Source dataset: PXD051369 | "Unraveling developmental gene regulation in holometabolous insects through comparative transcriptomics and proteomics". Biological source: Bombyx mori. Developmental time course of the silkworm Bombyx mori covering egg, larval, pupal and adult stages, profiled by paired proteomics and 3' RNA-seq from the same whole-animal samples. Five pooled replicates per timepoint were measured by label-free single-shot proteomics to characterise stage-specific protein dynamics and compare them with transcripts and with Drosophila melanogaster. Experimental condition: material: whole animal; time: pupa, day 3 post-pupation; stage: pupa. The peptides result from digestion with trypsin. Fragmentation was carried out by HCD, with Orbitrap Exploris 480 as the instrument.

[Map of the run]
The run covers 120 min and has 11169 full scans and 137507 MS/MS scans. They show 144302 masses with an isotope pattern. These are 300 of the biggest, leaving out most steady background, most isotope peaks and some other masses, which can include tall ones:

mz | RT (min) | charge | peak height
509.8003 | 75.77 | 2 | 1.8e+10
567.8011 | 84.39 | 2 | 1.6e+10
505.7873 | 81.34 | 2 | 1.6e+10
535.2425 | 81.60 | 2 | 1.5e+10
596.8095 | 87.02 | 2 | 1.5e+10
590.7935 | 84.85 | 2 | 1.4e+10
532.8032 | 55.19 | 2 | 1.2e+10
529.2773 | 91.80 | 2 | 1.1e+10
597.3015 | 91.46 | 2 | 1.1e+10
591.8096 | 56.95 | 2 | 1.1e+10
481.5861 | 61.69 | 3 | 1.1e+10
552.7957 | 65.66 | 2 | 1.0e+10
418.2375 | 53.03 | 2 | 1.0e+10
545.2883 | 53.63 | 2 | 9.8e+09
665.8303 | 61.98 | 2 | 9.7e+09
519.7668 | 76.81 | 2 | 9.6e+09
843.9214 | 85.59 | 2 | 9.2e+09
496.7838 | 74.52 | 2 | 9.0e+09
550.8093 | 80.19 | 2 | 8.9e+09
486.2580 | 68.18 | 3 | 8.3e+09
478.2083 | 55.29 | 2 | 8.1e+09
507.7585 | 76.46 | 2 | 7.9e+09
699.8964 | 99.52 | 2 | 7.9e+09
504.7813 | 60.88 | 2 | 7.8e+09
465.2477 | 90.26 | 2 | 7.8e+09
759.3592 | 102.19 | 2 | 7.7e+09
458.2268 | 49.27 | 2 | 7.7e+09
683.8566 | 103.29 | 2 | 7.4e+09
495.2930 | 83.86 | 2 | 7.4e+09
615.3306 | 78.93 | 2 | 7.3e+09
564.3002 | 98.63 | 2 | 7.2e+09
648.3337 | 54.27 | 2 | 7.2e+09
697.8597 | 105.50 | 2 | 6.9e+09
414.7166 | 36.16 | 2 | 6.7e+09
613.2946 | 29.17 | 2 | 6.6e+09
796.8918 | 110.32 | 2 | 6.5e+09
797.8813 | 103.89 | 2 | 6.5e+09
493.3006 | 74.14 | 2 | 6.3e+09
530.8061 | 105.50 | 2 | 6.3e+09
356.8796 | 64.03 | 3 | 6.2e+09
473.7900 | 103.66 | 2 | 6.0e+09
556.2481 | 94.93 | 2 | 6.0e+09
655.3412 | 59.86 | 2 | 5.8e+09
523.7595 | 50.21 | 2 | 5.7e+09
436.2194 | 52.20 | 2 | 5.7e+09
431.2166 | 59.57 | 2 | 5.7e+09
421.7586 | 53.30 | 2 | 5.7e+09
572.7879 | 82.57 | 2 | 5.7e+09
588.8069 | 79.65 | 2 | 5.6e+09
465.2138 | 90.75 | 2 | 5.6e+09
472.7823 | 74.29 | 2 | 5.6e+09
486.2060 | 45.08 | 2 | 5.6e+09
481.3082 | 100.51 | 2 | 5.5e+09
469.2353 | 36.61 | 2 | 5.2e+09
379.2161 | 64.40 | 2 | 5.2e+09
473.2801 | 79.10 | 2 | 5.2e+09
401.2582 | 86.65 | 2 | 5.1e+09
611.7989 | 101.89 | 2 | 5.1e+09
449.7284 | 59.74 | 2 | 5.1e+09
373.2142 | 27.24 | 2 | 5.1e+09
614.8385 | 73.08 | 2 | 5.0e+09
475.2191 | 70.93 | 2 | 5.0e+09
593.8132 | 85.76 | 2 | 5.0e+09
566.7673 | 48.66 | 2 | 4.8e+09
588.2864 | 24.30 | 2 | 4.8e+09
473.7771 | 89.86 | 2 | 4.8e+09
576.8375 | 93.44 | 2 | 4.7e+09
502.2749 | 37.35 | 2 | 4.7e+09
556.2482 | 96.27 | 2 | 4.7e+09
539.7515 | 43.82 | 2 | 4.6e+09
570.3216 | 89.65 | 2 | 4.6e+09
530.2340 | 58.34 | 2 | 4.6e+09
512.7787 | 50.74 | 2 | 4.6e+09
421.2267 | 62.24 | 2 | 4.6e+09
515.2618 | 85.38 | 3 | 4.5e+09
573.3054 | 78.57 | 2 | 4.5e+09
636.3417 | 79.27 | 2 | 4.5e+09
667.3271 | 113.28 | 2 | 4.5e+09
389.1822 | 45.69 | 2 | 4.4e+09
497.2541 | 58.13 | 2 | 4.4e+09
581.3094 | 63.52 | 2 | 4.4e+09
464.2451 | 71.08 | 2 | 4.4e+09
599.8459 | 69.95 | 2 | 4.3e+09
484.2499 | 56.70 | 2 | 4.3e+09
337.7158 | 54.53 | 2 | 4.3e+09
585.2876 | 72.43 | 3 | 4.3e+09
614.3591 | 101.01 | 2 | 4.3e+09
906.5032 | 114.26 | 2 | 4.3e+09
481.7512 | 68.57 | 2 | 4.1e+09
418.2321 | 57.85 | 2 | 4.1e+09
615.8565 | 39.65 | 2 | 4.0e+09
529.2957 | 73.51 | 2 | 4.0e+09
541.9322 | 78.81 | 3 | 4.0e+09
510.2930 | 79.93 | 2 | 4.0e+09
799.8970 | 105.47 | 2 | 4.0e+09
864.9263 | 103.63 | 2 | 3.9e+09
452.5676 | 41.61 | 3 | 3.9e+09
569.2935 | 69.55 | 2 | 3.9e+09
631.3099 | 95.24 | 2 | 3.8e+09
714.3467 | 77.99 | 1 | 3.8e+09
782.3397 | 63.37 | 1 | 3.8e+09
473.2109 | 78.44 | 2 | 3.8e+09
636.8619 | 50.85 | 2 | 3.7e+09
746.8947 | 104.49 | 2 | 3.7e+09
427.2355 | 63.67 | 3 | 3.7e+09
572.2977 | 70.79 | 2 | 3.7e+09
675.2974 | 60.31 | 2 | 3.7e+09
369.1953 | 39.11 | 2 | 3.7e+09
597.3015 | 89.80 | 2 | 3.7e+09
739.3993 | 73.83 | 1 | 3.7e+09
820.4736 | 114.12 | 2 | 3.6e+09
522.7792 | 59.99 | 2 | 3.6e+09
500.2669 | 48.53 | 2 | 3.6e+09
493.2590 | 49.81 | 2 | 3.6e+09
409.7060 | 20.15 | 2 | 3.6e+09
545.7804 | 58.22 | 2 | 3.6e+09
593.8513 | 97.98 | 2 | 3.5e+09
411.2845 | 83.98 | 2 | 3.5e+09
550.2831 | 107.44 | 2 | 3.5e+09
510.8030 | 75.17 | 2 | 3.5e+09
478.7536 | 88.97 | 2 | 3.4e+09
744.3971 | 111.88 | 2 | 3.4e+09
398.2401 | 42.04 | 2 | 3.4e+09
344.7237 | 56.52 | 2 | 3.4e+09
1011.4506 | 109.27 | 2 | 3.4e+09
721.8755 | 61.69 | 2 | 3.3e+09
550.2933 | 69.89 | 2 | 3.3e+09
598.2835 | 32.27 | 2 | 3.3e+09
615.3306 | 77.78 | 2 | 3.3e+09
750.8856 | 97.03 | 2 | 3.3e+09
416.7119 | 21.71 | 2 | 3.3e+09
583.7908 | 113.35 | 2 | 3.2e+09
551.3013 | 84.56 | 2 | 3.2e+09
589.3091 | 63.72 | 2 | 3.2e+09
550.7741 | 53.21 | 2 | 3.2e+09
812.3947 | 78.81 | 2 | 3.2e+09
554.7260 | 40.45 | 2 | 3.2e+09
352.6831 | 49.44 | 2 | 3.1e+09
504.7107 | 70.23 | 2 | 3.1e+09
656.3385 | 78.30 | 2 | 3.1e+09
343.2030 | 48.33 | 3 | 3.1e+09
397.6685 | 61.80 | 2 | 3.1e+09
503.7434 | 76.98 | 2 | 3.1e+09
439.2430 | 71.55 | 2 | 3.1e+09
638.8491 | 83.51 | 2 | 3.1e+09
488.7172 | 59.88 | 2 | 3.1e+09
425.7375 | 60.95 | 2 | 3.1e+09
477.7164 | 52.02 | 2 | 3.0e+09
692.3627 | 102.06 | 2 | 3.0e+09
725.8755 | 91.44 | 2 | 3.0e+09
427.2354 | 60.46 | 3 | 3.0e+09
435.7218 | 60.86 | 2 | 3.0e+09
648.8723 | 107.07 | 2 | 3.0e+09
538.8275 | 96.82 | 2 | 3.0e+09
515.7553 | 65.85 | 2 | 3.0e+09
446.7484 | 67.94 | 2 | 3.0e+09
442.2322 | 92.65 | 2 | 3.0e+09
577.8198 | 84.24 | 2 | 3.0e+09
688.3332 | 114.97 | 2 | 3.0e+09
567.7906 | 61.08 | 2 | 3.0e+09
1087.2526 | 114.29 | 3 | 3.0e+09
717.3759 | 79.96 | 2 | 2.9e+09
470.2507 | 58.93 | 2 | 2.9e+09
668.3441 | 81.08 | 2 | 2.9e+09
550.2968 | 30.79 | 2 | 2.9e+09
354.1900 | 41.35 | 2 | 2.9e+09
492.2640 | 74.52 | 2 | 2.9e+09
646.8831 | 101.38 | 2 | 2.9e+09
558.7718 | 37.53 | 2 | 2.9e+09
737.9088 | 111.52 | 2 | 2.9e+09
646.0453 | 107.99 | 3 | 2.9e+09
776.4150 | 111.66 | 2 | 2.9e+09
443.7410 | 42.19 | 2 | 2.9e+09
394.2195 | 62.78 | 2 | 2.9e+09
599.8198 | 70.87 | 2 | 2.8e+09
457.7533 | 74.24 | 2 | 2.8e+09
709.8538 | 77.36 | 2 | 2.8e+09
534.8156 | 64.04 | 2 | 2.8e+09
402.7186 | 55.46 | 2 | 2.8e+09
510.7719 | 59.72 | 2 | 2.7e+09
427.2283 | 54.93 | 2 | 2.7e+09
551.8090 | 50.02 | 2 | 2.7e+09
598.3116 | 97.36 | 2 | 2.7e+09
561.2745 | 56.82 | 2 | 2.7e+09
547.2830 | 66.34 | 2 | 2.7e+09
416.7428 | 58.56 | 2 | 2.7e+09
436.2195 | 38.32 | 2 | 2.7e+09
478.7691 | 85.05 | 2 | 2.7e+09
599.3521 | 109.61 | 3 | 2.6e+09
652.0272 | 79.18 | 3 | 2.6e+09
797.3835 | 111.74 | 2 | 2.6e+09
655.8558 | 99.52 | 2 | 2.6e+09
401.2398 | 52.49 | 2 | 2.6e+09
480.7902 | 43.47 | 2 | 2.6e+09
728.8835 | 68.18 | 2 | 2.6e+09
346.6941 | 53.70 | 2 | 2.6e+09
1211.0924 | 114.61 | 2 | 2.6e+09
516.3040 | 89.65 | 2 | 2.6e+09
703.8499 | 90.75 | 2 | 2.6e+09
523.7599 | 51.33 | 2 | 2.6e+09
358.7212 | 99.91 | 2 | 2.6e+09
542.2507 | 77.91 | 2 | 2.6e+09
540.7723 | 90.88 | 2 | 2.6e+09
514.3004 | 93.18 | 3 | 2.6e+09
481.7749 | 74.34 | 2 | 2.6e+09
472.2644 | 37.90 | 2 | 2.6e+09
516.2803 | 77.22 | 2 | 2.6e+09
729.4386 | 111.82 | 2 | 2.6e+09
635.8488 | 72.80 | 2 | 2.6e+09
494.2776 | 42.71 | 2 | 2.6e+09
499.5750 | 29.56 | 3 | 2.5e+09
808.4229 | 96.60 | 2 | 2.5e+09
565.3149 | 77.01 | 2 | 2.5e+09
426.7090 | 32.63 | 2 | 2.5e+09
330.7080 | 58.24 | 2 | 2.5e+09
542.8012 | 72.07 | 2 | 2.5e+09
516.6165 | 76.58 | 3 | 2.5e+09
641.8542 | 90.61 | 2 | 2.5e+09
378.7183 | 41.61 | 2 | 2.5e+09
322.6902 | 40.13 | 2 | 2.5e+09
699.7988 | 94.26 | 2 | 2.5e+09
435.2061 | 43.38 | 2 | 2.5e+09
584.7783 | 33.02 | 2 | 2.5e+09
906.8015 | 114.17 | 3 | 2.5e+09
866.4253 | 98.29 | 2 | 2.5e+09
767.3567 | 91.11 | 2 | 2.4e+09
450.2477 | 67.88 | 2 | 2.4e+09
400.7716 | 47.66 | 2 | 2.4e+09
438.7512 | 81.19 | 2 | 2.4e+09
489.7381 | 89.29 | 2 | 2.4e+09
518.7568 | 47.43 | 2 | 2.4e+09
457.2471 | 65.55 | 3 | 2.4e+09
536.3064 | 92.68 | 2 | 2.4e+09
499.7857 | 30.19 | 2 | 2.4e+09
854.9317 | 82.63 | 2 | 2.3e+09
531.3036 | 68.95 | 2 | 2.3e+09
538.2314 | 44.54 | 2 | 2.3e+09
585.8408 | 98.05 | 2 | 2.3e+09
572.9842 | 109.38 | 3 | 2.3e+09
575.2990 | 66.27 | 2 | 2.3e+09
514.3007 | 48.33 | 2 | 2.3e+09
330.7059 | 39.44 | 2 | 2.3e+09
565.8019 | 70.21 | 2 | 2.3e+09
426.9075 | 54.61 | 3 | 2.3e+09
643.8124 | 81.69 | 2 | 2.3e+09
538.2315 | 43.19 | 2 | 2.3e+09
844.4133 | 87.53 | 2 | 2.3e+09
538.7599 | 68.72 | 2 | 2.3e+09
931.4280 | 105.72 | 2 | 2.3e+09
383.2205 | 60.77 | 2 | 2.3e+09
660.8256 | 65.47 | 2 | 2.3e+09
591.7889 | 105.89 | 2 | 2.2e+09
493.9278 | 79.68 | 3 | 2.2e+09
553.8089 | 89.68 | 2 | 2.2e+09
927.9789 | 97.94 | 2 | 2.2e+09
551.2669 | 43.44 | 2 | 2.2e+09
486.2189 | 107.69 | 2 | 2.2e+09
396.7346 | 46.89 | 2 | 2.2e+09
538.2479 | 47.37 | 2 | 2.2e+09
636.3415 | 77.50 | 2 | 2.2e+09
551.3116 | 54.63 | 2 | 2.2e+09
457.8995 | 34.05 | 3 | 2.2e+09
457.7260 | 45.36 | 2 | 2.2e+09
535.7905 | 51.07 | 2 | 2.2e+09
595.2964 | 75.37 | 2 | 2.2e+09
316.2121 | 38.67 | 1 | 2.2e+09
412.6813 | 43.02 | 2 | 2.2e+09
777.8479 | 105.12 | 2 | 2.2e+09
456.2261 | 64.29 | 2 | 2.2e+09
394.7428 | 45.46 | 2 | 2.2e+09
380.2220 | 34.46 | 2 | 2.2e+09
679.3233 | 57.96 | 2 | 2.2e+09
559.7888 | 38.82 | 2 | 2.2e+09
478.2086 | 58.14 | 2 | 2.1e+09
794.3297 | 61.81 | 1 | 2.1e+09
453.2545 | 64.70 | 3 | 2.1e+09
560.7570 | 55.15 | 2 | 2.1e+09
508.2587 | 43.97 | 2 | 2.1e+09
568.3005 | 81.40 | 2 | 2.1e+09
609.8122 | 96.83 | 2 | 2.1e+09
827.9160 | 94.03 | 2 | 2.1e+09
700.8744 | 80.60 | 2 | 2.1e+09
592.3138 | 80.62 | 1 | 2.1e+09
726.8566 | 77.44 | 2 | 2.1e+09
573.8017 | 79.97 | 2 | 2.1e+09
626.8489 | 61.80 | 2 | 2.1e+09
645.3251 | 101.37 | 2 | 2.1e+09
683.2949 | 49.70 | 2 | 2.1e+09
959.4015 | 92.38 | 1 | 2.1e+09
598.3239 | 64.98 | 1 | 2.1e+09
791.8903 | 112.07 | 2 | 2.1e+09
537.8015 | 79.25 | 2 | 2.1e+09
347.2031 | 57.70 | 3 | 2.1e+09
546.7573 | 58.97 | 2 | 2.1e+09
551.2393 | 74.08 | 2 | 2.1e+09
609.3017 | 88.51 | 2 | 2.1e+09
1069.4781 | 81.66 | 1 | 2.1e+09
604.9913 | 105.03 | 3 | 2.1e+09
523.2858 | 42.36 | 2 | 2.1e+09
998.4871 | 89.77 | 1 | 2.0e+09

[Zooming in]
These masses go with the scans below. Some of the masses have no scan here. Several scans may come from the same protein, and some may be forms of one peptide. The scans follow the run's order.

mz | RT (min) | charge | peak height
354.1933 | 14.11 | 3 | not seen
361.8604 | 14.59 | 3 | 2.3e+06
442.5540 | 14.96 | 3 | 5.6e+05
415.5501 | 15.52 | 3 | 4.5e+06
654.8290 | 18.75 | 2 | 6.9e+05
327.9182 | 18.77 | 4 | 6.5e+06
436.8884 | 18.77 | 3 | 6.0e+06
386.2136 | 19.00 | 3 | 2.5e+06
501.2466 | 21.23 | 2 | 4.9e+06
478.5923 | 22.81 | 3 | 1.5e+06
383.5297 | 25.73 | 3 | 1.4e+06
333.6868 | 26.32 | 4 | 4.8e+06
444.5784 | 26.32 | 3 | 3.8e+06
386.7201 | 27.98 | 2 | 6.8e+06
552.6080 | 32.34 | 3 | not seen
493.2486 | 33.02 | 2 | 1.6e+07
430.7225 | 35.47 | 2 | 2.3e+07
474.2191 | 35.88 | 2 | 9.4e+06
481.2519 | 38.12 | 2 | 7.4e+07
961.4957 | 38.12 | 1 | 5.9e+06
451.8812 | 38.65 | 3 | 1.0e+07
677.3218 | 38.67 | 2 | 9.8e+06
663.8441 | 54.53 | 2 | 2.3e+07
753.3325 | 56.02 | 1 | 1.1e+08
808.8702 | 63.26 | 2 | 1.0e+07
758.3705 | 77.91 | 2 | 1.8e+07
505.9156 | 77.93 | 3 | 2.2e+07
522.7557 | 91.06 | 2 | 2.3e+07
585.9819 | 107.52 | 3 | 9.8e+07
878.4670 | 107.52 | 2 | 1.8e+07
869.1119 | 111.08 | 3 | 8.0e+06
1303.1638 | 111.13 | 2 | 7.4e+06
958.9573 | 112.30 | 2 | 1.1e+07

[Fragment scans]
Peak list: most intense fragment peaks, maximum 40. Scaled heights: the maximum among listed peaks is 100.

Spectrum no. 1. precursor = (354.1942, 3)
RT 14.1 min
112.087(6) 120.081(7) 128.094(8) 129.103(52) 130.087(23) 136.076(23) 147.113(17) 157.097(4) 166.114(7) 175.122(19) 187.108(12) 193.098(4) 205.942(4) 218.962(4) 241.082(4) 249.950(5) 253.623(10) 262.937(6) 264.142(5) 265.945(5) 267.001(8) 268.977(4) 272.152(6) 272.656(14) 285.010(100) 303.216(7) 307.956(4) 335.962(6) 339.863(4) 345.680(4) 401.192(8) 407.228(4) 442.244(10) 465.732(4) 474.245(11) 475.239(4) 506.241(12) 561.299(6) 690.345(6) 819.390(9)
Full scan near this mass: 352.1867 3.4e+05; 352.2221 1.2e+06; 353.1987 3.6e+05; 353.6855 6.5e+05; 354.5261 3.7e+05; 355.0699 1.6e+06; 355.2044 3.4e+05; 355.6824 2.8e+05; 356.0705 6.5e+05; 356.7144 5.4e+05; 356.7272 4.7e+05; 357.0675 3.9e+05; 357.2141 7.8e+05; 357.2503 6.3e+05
Assigned peaks: 175.122 y1; 303.216 y2; 561.299 y4; 690.345 y5; 345.680 y5++; 819.390 y6; 474.245 y7++; 272.152 y4-H2O++; 401.192 y6-H2O++; 465.732 y7-NH3++; 112.087 imm R-NH3
Ranked matches:
* IKEEEEKR, probability 99%

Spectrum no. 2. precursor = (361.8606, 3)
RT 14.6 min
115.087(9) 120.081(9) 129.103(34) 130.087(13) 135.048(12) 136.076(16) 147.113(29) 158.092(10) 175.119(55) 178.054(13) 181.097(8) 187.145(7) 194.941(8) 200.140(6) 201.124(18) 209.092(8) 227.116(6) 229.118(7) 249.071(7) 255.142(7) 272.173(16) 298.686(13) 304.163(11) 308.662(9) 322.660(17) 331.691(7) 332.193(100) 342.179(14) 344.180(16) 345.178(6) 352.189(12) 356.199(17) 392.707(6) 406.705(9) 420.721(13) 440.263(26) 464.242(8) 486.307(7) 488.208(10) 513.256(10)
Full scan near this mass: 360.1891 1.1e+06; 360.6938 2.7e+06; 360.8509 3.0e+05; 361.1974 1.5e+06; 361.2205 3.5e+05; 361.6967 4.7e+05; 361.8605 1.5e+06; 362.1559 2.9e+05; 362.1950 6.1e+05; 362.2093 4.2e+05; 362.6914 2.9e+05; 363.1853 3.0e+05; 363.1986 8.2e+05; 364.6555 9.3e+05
Assigned peaks: 175.119 y1; 272.173 y2; 440.263 y4; 298.686 y5++; 356.199 y6++; 420.721 y7++; 488.208 b4; 322.660 b5++; 406.705 b7++; 158.092 y1-NH3; 227.116 b2-NH3
Ranked matches:
* SREDRPAPR, probability 99%

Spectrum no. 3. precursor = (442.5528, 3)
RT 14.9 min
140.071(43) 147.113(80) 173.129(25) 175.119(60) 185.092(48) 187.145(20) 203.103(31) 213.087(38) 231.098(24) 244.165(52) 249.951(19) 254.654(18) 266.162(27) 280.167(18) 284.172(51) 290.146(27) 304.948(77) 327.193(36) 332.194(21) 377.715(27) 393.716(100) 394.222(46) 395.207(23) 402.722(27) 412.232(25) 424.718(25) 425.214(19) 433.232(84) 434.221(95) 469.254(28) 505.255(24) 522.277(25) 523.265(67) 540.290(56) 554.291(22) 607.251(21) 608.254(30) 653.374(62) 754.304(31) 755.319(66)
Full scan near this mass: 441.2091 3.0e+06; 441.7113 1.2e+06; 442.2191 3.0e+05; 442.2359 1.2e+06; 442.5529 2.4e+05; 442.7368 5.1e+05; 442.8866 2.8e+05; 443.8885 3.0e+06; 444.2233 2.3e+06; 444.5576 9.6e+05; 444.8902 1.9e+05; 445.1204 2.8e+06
Assigned peaks: 147.113 y1; 332.194 y3; 469.254 y4; 540.290 y5; 523.265 y5-NH3
Ranked matches:
* M(ox)AHISQTAHGQK as its M+1 isotope, probability 40%
* MAH(ox)ISQTAHGQK as its M+1 isotope, probability 5%
* another sequence or form, probability 55%

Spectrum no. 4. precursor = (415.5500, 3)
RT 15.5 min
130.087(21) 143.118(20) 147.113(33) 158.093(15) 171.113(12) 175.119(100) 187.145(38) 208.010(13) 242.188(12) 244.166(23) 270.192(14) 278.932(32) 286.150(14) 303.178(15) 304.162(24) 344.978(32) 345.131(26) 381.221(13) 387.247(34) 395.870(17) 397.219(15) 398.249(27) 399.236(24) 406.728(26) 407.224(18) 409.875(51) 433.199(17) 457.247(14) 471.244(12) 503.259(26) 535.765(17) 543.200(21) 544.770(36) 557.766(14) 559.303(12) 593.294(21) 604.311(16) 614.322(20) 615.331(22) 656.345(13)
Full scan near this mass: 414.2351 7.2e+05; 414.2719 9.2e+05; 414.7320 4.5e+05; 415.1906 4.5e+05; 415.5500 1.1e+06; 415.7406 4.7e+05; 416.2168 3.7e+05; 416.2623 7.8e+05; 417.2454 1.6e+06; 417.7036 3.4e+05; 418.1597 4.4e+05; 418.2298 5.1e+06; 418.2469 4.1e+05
Assigned peaks: 175.119 y1; 304.162 y2; 433.199 y3; 544.770 y8++; 270.192 b2; 399.236 b3; 656.345 b5; 406.728 b6++; 471.244 b7++; 535.765 b8++; 158.093 y1-NH3; 286.150 y2-H2O; 381.221 b3-H2O; 409.875 precursor-NH3+++
Ranked matches:
* RLEQEREER, probability 99%

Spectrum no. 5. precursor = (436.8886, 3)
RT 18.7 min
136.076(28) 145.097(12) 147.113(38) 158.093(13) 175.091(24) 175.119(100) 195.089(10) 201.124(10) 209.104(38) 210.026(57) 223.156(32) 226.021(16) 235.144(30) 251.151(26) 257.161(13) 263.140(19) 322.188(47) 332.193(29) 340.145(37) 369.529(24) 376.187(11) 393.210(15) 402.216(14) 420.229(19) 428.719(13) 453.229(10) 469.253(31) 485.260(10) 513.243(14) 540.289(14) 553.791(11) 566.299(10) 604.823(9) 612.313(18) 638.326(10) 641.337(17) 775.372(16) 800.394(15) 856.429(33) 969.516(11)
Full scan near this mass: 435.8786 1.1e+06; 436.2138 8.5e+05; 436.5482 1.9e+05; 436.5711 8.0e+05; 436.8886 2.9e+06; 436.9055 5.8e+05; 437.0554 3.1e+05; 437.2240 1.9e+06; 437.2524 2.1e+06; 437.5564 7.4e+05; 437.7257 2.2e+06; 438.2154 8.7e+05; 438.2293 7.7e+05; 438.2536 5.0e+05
Assigned peaks: 147.113 y1; 332.193 y3; 469.253 y4; 540.289 y5; 641.337 y6; 856.429 y8; 428.719 y8++; 969.516 y9; 485.260 y9++; 553.791 y10++; 369.529 y10+++; 393.210 y11+++; 340.145 b3; 453.229 b4; 257.161 y2-H2O; 175.091 a2; 322.188 int AHI
Ranked matches:
* MAHISQTAHGQK, probability 99%

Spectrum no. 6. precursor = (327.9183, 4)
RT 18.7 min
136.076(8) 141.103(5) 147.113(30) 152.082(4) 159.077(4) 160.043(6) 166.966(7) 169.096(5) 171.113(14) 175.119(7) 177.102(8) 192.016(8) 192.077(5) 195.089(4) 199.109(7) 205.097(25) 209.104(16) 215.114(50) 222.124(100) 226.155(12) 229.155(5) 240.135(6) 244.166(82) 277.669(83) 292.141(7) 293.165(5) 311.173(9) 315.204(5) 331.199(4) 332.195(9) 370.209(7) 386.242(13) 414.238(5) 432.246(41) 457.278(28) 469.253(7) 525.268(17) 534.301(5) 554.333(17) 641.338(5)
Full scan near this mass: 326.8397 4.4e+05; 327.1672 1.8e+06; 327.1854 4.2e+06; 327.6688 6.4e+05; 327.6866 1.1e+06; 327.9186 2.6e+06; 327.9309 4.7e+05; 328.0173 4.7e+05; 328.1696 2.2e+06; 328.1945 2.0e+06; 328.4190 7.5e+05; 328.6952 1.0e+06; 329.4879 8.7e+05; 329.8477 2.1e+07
The same neutral mass as scan 5, in a different charge state and at about the same time. Recurring here: that scan's y1, y3, y4 and y6.
Assigned peaks: 147.113 y1; 332.195 y3; 469.253 y4; 641.338 y6
Ranked matches:
* MAHISQTAHGQK, probability 90%
Likely also present: TPAAAPK (2+), giving 199.109 b2; 244.166 y2; 315.204 y3; 386.242 y4; 457.278 y5; 554.333 y6

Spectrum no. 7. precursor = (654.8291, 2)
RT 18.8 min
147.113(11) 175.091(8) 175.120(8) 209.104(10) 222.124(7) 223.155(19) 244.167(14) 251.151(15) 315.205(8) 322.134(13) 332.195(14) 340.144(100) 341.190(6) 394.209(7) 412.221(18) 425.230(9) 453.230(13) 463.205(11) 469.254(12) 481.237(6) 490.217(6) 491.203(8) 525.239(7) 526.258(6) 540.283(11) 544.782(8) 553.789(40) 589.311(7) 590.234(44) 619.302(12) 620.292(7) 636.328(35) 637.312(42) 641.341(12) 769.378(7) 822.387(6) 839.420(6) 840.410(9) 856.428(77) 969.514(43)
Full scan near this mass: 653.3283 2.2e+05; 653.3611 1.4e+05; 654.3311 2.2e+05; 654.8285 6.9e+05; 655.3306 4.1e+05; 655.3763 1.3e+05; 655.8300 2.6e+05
The same neutral mass as scan 5, in a different charge state and at about the same time. The peaks in common include that scan's y1, y3, y4, y5, y6, y8, y9 and y10++.
Assigned peaks: 147.113 y1; 332.195 y3; 469.254 y4; 540.283 y5; 641.341 y6; 856.428 y8; 969.514 y9; 553.789 y10++; 589.311 y11++; 340.144 b3; 453.230 b4; 769.378 b7; 840.410 b8; 544.782 y10-H2O++; 322.134 b3-H2O; 822.387 b8-H2O; 175.091 a2; 209.104 int AH; 223.155 int HI-CO; 251.151 int HI
Ranked matches:
* MAHISQTAHGQK, probability 99%

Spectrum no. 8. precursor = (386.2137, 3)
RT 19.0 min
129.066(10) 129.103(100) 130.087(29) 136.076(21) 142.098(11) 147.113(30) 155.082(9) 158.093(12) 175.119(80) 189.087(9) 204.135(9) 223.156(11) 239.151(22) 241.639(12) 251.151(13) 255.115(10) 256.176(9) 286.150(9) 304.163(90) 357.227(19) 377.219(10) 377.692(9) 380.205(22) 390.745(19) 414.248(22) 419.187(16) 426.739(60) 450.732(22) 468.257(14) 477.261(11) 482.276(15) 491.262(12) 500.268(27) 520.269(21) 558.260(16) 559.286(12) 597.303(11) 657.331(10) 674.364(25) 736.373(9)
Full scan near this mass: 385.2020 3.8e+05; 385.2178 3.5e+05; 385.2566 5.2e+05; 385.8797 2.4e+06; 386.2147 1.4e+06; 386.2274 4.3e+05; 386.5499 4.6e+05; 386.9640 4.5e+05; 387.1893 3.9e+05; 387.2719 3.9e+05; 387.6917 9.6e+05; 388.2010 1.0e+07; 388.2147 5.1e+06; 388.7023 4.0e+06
Assigned peaks: 175.119 y1; 304.163 y2; 419.187 y3; 674.364 y5; 450.732 y7++; 256.176 b2; 482.276 b4; 241.639 b4++; 426.739 b7++; 491.262 b8++; 158.093 y1-NH3; 286.150 y2-H2O; 558.260 y4-NH3; 657.331 y5-NH3; 377.692 y6-NH3++; 520.269 y8-NH3++; 239.151 b2-NH3; 357.227 a3; 380.205 precursor-NH3+++; 468.257 int PVRD; 597.303 int PVRDE
Ranked matches:
* VREPVRDER as its M+1 isotope, probability 98%

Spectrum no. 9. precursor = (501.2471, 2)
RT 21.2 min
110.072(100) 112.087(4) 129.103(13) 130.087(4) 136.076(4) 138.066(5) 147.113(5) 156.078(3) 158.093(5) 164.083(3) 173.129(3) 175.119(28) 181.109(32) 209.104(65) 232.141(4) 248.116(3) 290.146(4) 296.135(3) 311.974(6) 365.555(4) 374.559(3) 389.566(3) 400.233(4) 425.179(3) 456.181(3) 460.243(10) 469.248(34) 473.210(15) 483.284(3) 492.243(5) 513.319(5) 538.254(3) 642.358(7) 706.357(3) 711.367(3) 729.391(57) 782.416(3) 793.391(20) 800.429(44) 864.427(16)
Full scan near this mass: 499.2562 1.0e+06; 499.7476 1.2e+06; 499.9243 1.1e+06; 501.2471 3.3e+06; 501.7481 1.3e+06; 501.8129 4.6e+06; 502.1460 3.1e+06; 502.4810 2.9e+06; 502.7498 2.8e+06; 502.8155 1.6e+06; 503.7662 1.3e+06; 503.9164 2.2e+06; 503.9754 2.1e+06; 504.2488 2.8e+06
Assigned peaks: 175.119 y1; 706.357 y6; 793.391 y7; 864.427 y8; 209.104 b2; 296.135 b3; 425.179 b4; 158.093 y1-NH3; 400.233 y4-CH4SO; 513.319 y5-CH4SO; 642.358 y6-CH4SO; 729.391 y7-CH4SO; 800.429 y8-CH4SO; 181.109 a2; 469.248 precursor-CH4SO++; 492.243 precursor-H2O++; 110.072 imm H; 112.087 imm R-NH3
Ranked matches:
* HASELAAM(ox)R, probability 99%

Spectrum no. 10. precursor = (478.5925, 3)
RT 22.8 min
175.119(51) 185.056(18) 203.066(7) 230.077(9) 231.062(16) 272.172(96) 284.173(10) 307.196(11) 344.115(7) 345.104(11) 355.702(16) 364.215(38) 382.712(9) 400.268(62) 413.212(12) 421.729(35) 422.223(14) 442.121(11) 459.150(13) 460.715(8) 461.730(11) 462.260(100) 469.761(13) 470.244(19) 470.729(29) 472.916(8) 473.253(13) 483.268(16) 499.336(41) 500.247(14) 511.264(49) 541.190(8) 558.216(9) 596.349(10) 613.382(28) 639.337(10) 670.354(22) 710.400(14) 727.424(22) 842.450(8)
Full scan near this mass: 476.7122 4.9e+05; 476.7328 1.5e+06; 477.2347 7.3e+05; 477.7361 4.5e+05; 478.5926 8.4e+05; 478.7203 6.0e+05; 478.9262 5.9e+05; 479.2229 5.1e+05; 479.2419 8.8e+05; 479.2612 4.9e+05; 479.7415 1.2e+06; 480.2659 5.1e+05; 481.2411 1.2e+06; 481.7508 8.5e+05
Assigned peaks: 175.119 y1; 670.354 y6; 462.260 y8++; 639.337 y12++; 511.264 b5; 382.712 b7++; 364.215 b4-H2O; 483.268 a5; 472.916 precursor-NH3+++; 473.253 precursor-NH3+++ 13C
Ranked matches:
* RGPAEPRPAPTER, probability 90%

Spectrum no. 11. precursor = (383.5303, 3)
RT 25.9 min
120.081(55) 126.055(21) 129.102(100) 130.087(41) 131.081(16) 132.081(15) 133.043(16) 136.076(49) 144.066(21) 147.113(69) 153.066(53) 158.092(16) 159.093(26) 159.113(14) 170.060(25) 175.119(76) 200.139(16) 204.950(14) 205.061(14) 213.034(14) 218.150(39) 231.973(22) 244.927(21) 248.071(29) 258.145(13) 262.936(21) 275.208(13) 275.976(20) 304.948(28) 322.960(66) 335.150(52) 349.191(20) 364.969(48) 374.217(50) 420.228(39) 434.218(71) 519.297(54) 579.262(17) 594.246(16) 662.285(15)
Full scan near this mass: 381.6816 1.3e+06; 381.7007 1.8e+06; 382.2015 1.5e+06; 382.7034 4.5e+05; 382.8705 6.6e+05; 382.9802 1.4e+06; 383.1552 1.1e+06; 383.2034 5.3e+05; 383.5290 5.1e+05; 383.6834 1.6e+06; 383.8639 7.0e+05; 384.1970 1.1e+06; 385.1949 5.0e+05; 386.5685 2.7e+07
Assigned peaks: 175.119 y1; 374.217 y3; 662.285 b6; 158.092 y1-NH3
Ranked matches:
* KM(ox)DAEAIAQR, probability 90%

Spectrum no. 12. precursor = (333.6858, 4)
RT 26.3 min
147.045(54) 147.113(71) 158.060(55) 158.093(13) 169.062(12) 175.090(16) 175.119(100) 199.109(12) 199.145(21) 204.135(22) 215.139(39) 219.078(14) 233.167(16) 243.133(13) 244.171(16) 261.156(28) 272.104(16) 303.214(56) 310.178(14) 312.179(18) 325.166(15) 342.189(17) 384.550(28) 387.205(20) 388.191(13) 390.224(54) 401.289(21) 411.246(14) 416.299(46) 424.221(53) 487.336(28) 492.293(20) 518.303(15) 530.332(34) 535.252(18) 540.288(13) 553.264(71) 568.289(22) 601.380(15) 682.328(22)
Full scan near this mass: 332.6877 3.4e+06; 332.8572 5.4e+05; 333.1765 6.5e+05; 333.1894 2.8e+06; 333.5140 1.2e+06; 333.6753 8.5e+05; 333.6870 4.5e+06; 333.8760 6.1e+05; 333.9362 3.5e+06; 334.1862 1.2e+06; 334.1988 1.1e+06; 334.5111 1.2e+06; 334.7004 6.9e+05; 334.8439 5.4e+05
Assigned peaks: 175.119 y1; 303.214 y2; 416.299 y3; 487.336 y4; 244.171 y4++; 601.380 y5; 492.293 y8++; 390.224 y10+++; 158.093 y1-NH3; 342.189 int GQR
Ranked matches:
* YGQRPENALKR, probability 99%

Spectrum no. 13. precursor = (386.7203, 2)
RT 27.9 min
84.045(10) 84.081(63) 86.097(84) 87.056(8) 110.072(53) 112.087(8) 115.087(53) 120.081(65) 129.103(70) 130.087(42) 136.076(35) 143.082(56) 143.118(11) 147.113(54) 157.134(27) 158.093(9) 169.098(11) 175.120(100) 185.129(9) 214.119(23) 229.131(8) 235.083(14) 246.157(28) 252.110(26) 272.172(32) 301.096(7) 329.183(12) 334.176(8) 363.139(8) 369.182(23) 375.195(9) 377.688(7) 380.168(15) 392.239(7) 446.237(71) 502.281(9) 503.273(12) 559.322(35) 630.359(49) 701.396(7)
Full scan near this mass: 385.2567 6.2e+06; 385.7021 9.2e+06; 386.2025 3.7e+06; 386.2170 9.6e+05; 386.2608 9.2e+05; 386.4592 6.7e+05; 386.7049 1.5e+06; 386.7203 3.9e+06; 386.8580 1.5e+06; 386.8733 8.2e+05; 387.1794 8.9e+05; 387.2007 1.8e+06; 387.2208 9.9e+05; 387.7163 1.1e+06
Assigned peaks: 175.120 y1; 246.157 y2; 446.237 y4; 559.322 y5; 630.359 y6; 701.396 y7; 143.082 b2; 214.119 b3; 158.093 y1-NH3; 229.131 y2-NH3; 115.087 a2; 157.134 int AI-CO; 185.129 int AI; 84.045 imm E-H2O; 86.097 imm L/I; 112.087 imm R-NH3
Ranked matches:
* AAAIAEAR, probability 99%

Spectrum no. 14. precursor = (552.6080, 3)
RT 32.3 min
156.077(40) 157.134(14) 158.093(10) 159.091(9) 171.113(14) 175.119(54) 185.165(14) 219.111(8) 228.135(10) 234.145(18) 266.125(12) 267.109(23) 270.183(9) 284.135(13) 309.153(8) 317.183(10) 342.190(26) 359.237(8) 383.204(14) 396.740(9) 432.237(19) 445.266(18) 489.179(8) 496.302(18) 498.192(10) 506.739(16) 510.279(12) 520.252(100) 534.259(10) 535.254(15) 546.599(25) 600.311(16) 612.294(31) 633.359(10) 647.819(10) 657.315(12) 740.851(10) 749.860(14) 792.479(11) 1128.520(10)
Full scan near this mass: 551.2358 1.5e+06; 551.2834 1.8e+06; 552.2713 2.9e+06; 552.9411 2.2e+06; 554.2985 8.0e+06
Assigned peaks: 175.119 y1; 432.237 y3; 657.315 y11++; 749.860 y13++; 342.190 b3; 510.279 b5; 612.294 b11++; 647.819 b12++; 740.851 b13++; 158.093 y1-NH3; 1128.520 y9-NH3; 546.599 precursor-NH3+++; 159.091 imm W
Ranked matches:
* RGQPAPTERDDAWR as its M+1 isotope, probability 90%

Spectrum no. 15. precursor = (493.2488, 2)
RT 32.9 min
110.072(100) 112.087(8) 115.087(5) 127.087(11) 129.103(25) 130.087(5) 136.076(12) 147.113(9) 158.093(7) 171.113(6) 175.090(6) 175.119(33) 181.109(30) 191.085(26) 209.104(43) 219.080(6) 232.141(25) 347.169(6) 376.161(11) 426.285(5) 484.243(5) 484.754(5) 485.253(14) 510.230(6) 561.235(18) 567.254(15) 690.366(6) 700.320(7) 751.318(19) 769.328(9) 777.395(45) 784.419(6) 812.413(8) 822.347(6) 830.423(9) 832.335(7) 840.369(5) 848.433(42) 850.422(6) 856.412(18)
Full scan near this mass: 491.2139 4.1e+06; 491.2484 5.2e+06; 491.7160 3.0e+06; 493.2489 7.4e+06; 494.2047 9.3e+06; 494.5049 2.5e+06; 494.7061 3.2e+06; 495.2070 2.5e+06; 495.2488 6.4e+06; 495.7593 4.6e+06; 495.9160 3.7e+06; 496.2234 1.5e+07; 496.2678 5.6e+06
Relative to scan 9, the neutral mass is about 16.00 Da lighter. Recurring here: scan 9's b2 and y1. Shifted by that mass: scan 9's y6 to 690.366, y7 to 777.395, y8 to 848.433.
Assigned peaks: 175.119 y1; 690.366 y6; 777.395 y7; 848.433 y8; 209.104 b2; 158.093 y1-NH3; 830.423 y8-H2O; 181.109 a2; 484.243 precursor-H2O++; 110.072 imm H; 112.087 imm R-NH3
Ranked matches:
* HASELAAMR, probability 99%

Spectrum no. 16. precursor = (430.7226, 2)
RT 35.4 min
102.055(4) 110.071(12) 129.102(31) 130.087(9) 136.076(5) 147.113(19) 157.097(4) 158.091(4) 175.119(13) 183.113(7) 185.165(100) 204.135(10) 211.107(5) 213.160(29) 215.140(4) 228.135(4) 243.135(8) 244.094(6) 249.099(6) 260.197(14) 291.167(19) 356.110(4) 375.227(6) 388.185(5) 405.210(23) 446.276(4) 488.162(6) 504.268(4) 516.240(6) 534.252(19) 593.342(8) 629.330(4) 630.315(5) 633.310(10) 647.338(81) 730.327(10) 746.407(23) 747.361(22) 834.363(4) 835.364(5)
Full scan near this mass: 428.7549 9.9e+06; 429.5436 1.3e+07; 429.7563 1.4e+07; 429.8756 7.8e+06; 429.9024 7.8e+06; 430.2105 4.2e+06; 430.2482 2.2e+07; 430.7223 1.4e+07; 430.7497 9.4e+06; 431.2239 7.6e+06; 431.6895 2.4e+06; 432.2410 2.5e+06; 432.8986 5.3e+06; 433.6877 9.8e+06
Assigned peaks: 147.113 y1; 260.197 y2; 375.227 y3; 504.268 y4; 633.310 y5; 747.361 y6; 228.135 b2; 129.102 y1-H2O; 130.087 y1-NH3; 730.327 y6-NH3; 211.107 b2-NH3; 102.055 imm E
Ranked matches:
* LNEEDLK, probability 99%

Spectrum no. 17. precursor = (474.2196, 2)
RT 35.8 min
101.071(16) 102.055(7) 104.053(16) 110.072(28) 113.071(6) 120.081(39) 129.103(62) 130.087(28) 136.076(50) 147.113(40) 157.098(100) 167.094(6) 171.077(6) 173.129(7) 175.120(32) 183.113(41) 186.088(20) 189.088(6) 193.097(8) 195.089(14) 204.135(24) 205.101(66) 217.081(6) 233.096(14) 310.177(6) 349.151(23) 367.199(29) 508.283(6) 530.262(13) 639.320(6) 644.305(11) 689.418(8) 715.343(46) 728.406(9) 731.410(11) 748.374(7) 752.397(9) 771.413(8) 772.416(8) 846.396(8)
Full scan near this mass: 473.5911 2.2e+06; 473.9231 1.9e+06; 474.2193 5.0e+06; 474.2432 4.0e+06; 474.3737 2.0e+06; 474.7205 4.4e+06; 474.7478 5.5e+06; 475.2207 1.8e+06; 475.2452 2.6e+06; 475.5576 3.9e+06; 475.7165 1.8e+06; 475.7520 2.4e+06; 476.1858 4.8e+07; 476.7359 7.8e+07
Assigned peaks: 147.113 y1; 204.135 y2; 367.199 y3; 530.262 y4; 644.305 y5; 715.343 y6; 233.096 b2; 129.103 y1-H2O; 130.087 y1-NH3; 205.101 a2; 186.088 int AN; 349.151 int ANY; 104.053 imm M; 136.076 imm Y
Ranked matches:
* TMANYYGK, probability 99%

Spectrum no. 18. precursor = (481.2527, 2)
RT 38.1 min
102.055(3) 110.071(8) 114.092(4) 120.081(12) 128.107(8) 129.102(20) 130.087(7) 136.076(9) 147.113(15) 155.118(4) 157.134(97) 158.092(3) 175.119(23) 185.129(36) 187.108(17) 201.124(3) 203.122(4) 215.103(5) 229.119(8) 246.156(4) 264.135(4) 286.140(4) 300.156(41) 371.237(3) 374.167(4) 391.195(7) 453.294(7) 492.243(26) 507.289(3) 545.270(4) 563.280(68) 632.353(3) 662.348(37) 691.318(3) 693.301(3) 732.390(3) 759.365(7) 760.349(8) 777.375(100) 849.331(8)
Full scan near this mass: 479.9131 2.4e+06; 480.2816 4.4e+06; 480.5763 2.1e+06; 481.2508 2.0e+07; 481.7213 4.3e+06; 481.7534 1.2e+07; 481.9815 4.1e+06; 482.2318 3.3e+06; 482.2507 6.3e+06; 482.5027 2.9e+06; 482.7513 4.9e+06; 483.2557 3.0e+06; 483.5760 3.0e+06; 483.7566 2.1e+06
Assigned peaks: 175.119 y1; 391.195 y3; 492.243 y4; 563.280 y5; 662.348 y6; 777.375 y7; 185.129 b2; 300.156 b3; 158.092 y1-NH3; 374.167 y3-NH3; 545.270 y5-H2O; 759.365 y7-H2O; 760.349 y7-NH3; 157.134 a2; 187.108 int DV-CO; 201.124 int LD-CO; 215.103 int DV; 229.119 int LD; 286.140 int DVA; 102.055 imm E
Ranked matches:
* ALDVATSER, probability 99%

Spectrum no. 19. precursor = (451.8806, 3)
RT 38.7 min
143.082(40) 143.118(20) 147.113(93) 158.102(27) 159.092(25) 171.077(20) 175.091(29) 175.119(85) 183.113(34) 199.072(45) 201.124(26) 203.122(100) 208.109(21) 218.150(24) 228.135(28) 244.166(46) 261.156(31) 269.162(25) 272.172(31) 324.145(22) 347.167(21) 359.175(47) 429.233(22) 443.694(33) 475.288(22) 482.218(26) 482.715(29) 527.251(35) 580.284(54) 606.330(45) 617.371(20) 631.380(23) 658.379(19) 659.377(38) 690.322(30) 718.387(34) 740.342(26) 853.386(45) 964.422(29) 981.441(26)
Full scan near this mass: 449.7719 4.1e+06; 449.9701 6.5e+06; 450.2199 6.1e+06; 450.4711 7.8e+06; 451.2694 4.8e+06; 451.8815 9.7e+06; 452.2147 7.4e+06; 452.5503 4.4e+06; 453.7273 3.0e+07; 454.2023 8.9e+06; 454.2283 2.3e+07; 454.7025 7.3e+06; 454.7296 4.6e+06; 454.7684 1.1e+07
Assigned peaks: 147.113 y1; 261.156 y2; 690.322 y5; 853.386 y6; 981.441 y7; 143.082 b2; 482.218 y7-H2O++; 359.175 int MVQ
Ranked matches:
* AAMVQYYHENK, probability 99%

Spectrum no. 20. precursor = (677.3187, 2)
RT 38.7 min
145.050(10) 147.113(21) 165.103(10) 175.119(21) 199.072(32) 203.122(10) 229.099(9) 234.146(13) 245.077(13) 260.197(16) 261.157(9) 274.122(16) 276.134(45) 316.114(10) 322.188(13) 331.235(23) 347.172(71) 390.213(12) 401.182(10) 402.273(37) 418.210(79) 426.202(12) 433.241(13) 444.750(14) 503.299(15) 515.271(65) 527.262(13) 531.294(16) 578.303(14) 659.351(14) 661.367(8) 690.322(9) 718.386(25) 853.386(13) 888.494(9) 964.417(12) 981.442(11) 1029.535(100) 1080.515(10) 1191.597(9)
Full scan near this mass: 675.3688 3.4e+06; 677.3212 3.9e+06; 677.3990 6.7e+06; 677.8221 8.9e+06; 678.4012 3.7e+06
The same neutral mass as scan 19, at another charge and at about the same time. Recurring here: scan 19's y1, y2, y5, y6 and y7.
Assigned peaks: 147.113 y1; 261.157 y2; 527.262 y4; 690.322 y5; 853.386 y6; 981.442 y7; 1080.515 y8; 274.122 b3
Ranked matches:
* AAMVQYYHENK, probability 90%

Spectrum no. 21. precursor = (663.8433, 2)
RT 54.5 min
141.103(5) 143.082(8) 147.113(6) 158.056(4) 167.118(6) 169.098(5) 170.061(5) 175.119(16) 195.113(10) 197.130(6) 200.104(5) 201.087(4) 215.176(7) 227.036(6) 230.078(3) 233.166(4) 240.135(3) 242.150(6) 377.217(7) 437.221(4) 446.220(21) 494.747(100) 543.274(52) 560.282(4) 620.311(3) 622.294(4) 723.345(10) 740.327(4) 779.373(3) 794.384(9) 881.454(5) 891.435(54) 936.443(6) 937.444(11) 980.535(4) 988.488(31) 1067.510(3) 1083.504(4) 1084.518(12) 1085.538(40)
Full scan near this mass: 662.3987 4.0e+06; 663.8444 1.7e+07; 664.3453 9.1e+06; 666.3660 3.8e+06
Assigned peaks: 175.119 y1; 622.294 y5; 723.345 y6; 794.384 y7; 891.435 y8; 446.220 y8++; 988.488 y9; 494.747 y9++; 1085.538 y10; 543.274 y10++; 143.082 b2; 242.150 b3; 141.103 int PA-CO; 167.118 int PP-CO; 169.098 int PA; 195.113 int PP; 197.130 int VP
Ranked matches:
* AAVPPPATSSSWR, probability 99%

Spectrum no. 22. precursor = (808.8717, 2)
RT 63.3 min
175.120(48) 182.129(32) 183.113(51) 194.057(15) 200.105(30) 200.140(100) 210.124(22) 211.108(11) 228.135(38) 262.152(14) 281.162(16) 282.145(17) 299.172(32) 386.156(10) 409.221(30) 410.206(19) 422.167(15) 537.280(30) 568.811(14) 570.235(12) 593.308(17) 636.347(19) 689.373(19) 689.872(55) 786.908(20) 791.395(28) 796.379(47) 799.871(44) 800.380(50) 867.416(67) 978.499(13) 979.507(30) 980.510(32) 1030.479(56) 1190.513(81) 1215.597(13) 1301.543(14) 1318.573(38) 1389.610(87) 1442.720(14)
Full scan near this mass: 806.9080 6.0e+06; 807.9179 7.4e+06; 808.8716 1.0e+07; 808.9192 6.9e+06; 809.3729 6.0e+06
Assigned peaks: 175.120 y1; 262.152 y2; 409.221 y3; 537.280 y4; 636.347 y5; 796.379 y6; 867.416 y7; 1030.479 y8; 1190.513 y9; 1318.573 y10; 1389.610 y11; 228.135 b2; 299.172 b3; 1301.543 y10-NH3; 210.124 b2-H2O; 211.108 b2-NH3; 281.162 b3-H2O; 282.145 b3-NH3; 410.206 b4-NH3; 570.235 b5-NH3; 200.140 a2; 799.871 precursor-H2O++; 200.105 int AQ
Ranked matches:
* QVAQC(cam)YAC(cam)VQFSR, probability 99%

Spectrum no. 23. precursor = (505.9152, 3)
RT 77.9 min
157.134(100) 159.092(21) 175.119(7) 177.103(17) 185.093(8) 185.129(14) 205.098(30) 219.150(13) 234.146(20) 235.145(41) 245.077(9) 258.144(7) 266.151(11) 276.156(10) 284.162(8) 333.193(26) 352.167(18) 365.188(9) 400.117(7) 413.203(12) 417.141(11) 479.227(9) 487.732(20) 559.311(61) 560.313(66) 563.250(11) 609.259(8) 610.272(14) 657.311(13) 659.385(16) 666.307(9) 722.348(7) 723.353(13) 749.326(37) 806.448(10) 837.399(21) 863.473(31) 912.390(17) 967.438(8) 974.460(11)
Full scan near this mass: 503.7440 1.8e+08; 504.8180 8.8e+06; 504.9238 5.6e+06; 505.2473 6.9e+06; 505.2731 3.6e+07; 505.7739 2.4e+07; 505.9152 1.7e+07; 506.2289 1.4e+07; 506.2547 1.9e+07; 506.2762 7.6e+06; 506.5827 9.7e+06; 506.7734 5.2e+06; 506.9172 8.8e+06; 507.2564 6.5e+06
Assigned peaks: 234.146 y2; 365.188 y3; 479.227 y4; 610.272 y5; 723.353 y6; 837.399 y7; 974.460 y8; 487.732 y8++; 666.307 y11++; 185.129 b2; 657.311 y11-H2O++; 157.134 a2
Ranked matches:
* AIEDIHNLMNMSK, probability 99%

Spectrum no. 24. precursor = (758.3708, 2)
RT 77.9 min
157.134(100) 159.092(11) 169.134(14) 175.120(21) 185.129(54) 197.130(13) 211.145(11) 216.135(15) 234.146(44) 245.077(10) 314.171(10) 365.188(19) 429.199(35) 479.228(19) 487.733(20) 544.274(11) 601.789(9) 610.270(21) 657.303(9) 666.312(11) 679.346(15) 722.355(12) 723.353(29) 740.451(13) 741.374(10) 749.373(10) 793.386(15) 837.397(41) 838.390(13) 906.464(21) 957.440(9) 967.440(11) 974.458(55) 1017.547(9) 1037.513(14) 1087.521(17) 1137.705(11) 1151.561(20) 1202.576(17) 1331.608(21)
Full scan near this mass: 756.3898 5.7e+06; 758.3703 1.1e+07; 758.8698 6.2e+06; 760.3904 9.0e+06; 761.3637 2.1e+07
Same neutral mass as scan 23, at another charge and at about the same time. Shared peaks include scan 23's y3, y4, y5, y6, y7, y8, y8++ and y11++.
Assigned peaks: 234.146 y2; 365.188 y3; 479.228 y4; 610.270 y5; 723.353 y6; 837.397 y7; 974.458 y8; 487.733 y8++; 544.274 y9++; 1202.576 y10; 601.789 y10++; 1331.608 y11; 666.312 y11++; 185.129 b2; 314.171 b3; 429.199 b4; 679.346 b6; 793.386 b7; 906.464 b8; 1037.513 b9; 1151.561 b10; 216.135 y2-H2O; 957.440 y8-NH3; 657.303 y11-H2O++; 157.134 a2; 749.373 precursor-H2O++; 245.077 int ED
Ranked matches:
* AIEDIHNLMNMSK, probability 99%

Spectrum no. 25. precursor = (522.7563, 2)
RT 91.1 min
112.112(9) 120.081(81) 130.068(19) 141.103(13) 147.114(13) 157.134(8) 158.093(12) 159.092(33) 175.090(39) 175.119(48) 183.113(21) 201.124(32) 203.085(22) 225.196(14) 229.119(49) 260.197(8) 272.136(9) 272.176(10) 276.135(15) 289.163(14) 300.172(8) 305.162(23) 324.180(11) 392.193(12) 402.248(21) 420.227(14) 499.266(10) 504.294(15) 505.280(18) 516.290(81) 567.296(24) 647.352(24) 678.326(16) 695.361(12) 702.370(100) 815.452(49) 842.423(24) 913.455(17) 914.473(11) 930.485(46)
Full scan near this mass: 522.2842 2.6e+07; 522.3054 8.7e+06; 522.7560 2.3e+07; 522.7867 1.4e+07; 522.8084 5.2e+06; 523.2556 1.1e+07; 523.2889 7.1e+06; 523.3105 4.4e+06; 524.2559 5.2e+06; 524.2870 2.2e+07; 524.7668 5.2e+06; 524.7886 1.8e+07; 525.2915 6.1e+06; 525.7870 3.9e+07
Assigned peaks: 147.114 y1; 260.197 y2; 420.227 y3; 567.296 y4; 695.361 y5; 842.423 y6; 913.455 y7; 203.085 b2; 678.326 y5-NH3; 175.090 a2; 120.081 imm F
Ranked matches:
* MAFQFC(cam)LK, probability 99%
Likely also present: LDLWNLNR (2+), giving 175.119 y1; 229.119 b2; 289.163 y2; 402.248 y3; 516.290 y4; 702.370 y5; 815.452 y6; 930.485 y7

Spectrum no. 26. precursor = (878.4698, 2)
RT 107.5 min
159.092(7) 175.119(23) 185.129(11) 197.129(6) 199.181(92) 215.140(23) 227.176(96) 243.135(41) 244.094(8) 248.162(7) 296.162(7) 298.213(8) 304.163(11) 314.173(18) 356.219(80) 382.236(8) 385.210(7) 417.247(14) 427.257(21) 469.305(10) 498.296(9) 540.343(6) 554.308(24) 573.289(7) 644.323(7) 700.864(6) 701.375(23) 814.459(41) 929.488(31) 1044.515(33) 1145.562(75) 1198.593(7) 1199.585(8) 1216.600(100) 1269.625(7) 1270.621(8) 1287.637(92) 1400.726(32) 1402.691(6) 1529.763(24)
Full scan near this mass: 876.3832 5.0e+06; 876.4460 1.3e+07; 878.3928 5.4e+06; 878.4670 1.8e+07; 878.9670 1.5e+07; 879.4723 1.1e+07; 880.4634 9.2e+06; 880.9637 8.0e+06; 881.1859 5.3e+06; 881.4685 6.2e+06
Assigned peaks: 175.119 y1; 304.163 y2; 417.247 y3; 554.308 y4; 701.375 y5; 814.459 y6; 929.488 y7; 1044.515 y8; 1145.562 y9; 573.289 y9++; 1216.600 y10; 1287.637 y11; 644.323 y11++; 1400.726 y12; 700.864 y12++; 1529.763 y13; 227.176 b2; 356.219 b3; 469.305 b4; 540.343 b5; 1198.593 y10-H2O; 1269.625 y11-H2O; 1270.621 y11-NH3; 199.181 a2; 185.129 int LA; 215.140 int LE-CO; 243.135 int LE; 296.162 int ELA-H2O; 314.173 int ELA; 385.210 int ELAA; 427.257 int LELA
Ranked matches:
* LLELAATDDLFHLER, probability 99%

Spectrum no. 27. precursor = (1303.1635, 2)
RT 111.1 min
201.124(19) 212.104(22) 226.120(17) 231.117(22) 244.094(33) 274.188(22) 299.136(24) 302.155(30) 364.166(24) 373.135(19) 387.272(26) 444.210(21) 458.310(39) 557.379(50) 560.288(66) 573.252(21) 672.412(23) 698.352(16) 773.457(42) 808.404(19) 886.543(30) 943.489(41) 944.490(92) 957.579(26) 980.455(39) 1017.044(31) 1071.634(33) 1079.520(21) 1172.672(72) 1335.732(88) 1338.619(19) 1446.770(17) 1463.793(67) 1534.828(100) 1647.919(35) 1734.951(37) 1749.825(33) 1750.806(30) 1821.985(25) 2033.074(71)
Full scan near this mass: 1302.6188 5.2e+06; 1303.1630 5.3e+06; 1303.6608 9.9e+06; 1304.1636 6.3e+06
Assigned peaks: 274.188 y2; 387.272 y3; 458.310 y4; 557.379 y5; 672.412 y6; 773.457 y7; 886.543 y8; 957.579 y9; 1071.634 y10; 1172.672 y11; 1335.732 y12; 1463.793 y13; 1534.828 y14; 1647.919 y15; 1734.951 y16; 1821.985 y17; 2033.074 y19; 1017.044 y19++; 201.124 b2; 444.210 b4; 573.252 b5; 1446.770 y13-NH3; 212.104 int PN; 244.094 int QD; 299.136 int PNS; 373.135 int QDE
Ranked matches:
* SLQDEPNSSLAQYTNALTDVALVR, probability 99%

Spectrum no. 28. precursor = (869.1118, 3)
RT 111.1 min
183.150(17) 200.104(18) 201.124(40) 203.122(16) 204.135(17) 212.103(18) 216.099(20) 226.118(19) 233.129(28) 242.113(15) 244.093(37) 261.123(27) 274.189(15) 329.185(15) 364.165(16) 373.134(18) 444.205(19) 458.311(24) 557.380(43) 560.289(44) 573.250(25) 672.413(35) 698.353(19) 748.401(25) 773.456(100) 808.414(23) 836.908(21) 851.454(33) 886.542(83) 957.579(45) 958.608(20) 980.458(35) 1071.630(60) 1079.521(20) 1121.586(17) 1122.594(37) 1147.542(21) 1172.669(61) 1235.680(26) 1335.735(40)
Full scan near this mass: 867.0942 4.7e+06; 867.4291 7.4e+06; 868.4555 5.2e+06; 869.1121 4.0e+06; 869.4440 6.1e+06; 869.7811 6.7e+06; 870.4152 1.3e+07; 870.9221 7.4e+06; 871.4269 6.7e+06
The same neutral mass as scan 27, in a different charge state and at about the same time. The peaks in common include that scan's y5, y6, y7, y8, y9, y10, y11 and y12.
Assigned peaks: 274.189 y2; 458.311 y4; 557.380 y5; 672.413 y6; 773.456 y7; 886.542 y8; 957.579 y9; 1071.630 y10; 1172.669 y11; 1335.735 y12; 201.124 b2; 329.185 b3; 573.250 b5; 200.104 int AQ; 212.103 int PN; 216.099 int TN; 244.093 int QD
Ranked matches:
* SLQDEPNSSLAQYTNALTDVALVR, probability 99%

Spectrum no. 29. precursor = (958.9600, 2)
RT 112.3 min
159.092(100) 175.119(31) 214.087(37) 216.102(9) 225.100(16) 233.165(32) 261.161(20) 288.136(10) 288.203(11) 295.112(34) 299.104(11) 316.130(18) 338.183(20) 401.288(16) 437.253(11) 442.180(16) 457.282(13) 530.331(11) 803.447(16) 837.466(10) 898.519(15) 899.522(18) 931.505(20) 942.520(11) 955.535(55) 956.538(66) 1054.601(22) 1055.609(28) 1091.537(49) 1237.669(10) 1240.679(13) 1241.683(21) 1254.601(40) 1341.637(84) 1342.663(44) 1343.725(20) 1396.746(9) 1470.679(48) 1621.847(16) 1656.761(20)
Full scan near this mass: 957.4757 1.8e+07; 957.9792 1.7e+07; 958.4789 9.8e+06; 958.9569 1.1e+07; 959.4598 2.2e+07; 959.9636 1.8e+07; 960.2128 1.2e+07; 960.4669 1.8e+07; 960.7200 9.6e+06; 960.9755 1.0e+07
Assigned peaks: 175.119 y1; 288.203 y2; 401.288 y3; 530.331 y4; 803.447 y6; 931.505 y7; 1091.537 y8; 1254.601 y9; 1341.637 y10; 1470.679 y11; 1656.761 y12; 261.161 b2; 233.165 a2; 288.136 int WE-CO; 316.130 int WE; 159.092 imm W
Ranked matches:
* FLWESYC(cam)QC(cam)LELLR, probability 99%
Likely also present: FM(ox)FMTWVGPNVSVINR (2+), giving 295.112 b2; 442.180 b3; 898.519 y8; 955.535 y9; 1054.601 y10; 1240.679 y11

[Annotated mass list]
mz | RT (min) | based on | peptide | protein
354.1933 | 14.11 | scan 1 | IKEEEEKR | Eukaryotic translation initiation factor 3 subunit A (A0A8R2APM8)
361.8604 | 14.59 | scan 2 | SREDRPAPR | Eukaryotic translation initiation factor 3 subunit A (A0A8R2APM8)
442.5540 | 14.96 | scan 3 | M(ox)AHISQTAHGQK as its M+1 isotope (only a guess) | Eukaryotic translation initiation factor 3 subunit A (A0A8R2APM8), if the peptide is right
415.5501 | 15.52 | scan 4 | RLEQEREER | Eukaryotic translation initiation factor 3 subunit A (A0A8R2APM8)
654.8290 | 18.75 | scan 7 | MAHISQTAHGQK | Eukaryotic translation initiation factor 3 subunit A (A0A8R2APM8)
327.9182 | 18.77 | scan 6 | MAHISQTAHGQK | Eukaryotic translation initiation factor 3 subunit A (A0A8R2APM8)
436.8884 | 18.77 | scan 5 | MAHISQTAHGQK | Eukaryotic translation initiation factor 3 subunit A (A0A8R2APM8)
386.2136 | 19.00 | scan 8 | VREPVRDER as its M+1 isotope | Eukaryotic translation initiation factor 3 subunit A (A0A8R2APM8)
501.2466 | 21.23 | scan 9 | HASELAAM(ox)R | Eukaryotic translation initiation factor 3 subunit A (A0A8R2APM8)
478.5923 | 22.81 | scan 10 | RGPAEPRPAPTER | Eukaryotic translation initiation factor 3 subunit A (A0A8R2APM8)
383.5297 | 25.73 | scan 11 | KM(ox)DAEAIAQR | Eukaryotic translation initiation factor 3 subunit A (A0A8R2APM8)
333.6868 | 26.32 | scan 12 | YGQRPENALKR | Eukaryotic translation initiation factor 3 subunit A (A0A8R2APM8)
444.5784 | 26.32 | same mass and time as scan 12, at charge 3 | YGQRPENALKR | Eukaryotic translation initiation factor 3 subunit A (A0A8R2APM8)
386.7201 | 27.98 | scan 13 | AAAIAEAR | Eukaryotic translation initiation factor 3 subunit A (A0A8R2APM8)
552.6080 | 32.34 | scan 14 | RGQPAPTERDDAWR as its M+1 isotope | Eukaryotic translation initiation factor 3 subunit A (A0A8R2APM8)
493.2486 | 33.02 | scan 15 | HASELAAMR | Eukaryotic translation initiation factor 3 subunit A (A0A8R2APM8)
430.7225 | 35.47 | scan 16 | LNEEDLK | Eukaryotic translation initiation factor 3 subunit A (A0A8R2APM8)
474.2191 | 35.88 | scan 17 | TMANYYGK | Eukaryotic translation initiation factor 3 subunit A (A0A8R2APM8)
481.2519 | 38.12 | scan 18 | ALDVATSER | Eukaryotic translation initiation factor 3 subunit A (A0A8R2APM8)
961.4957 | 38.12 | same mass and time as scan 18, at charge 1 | ALDVATSER | Eukaryotic translation initiation factor 3 subunit A (A0A8R2APM8)
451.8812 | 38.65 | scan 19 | AAMVQYYHENK | Eukaryotic translation initiation factor 3 subunit A (A0A8R2APM8)
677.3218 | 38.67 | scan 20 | AAMVQYYHENK | Eukaryotic translation initiation factor 3 subunit A (A0A8R2APM8)
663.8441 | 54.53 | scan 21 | AAVPPPATSSSWR | Eukaryotic translation initiation factor 3 subunit A (A0A8R2APM8)
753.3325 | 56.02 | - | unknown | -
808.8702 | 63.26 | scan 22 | QVAQC(cam)YAC(cam)VQFSR | Eukaryotic translation initiation factor 3 subunit A (A0A8R2APM8)
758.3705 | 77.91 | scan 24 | AIEDIHNLMNMSK | Eukaryotic translation initiation factor 3 subunit A (A0A8R2APM8)
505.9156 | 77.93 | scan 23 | AIEDIHNLMNMSK | Eukaryotic translation initiation factor 3 subunit A (A0A8R2APM8)
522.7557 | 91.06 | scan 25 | MAFQFC(cam)LK | Eukaryotic translation initiation factor 3 subunit A (A0A8R2APM8)
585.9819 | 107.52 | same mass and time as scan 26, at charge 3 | LLELAATDDLFHLER | Eukaryotic translation initiation factor 3 subunit A (A0A8R2APM8)
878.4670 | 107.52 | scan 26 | LLELAATDDLFHLER | Eukaryotic translation initiation factor 3 subunit A (A0A8R2APM8)
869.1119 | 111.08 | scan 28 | SLQDEPNSSLAQYTNALTDVALVR | Eukaryotic translation initiation factor 3 subunit A (A0A8R2APM8)
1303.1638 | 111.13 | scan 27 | SLQDEPNSSLAQYTNALTDVALVR | Eukaryotic translation initiation factor 3 subunit A (A0A8R2APM8)
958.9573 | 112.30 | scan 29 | FLWESYC(cam)QC(cam)LELLR | Eukaryotic translation initiation factor 3 subunit A (A0A8R2APM8)

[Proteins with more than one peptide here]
- Scans 1, 2, 4, 5, 6, 7, 8, 9, 10, 11, 12, 13, 14, 15, 16, 17, 18, 19, 20, 21, 22, 23, 24, 25, 26, 27, 28 and 29: 22 peptides of Eukaryotic translation initiation factor 3 subunit A (A0A8R2APM8). These scans cover residues 4-14, 154-167, 182-189, 254-266, 273-280, 415-438, 442-469, 555-565, 607-623, 628-636, 644-655, 660-676, 745-753, 828-835, 886-912, 933-941, 1009-1017 and 1049-1061 of its 1180 residues. Scan 3 may belong here too.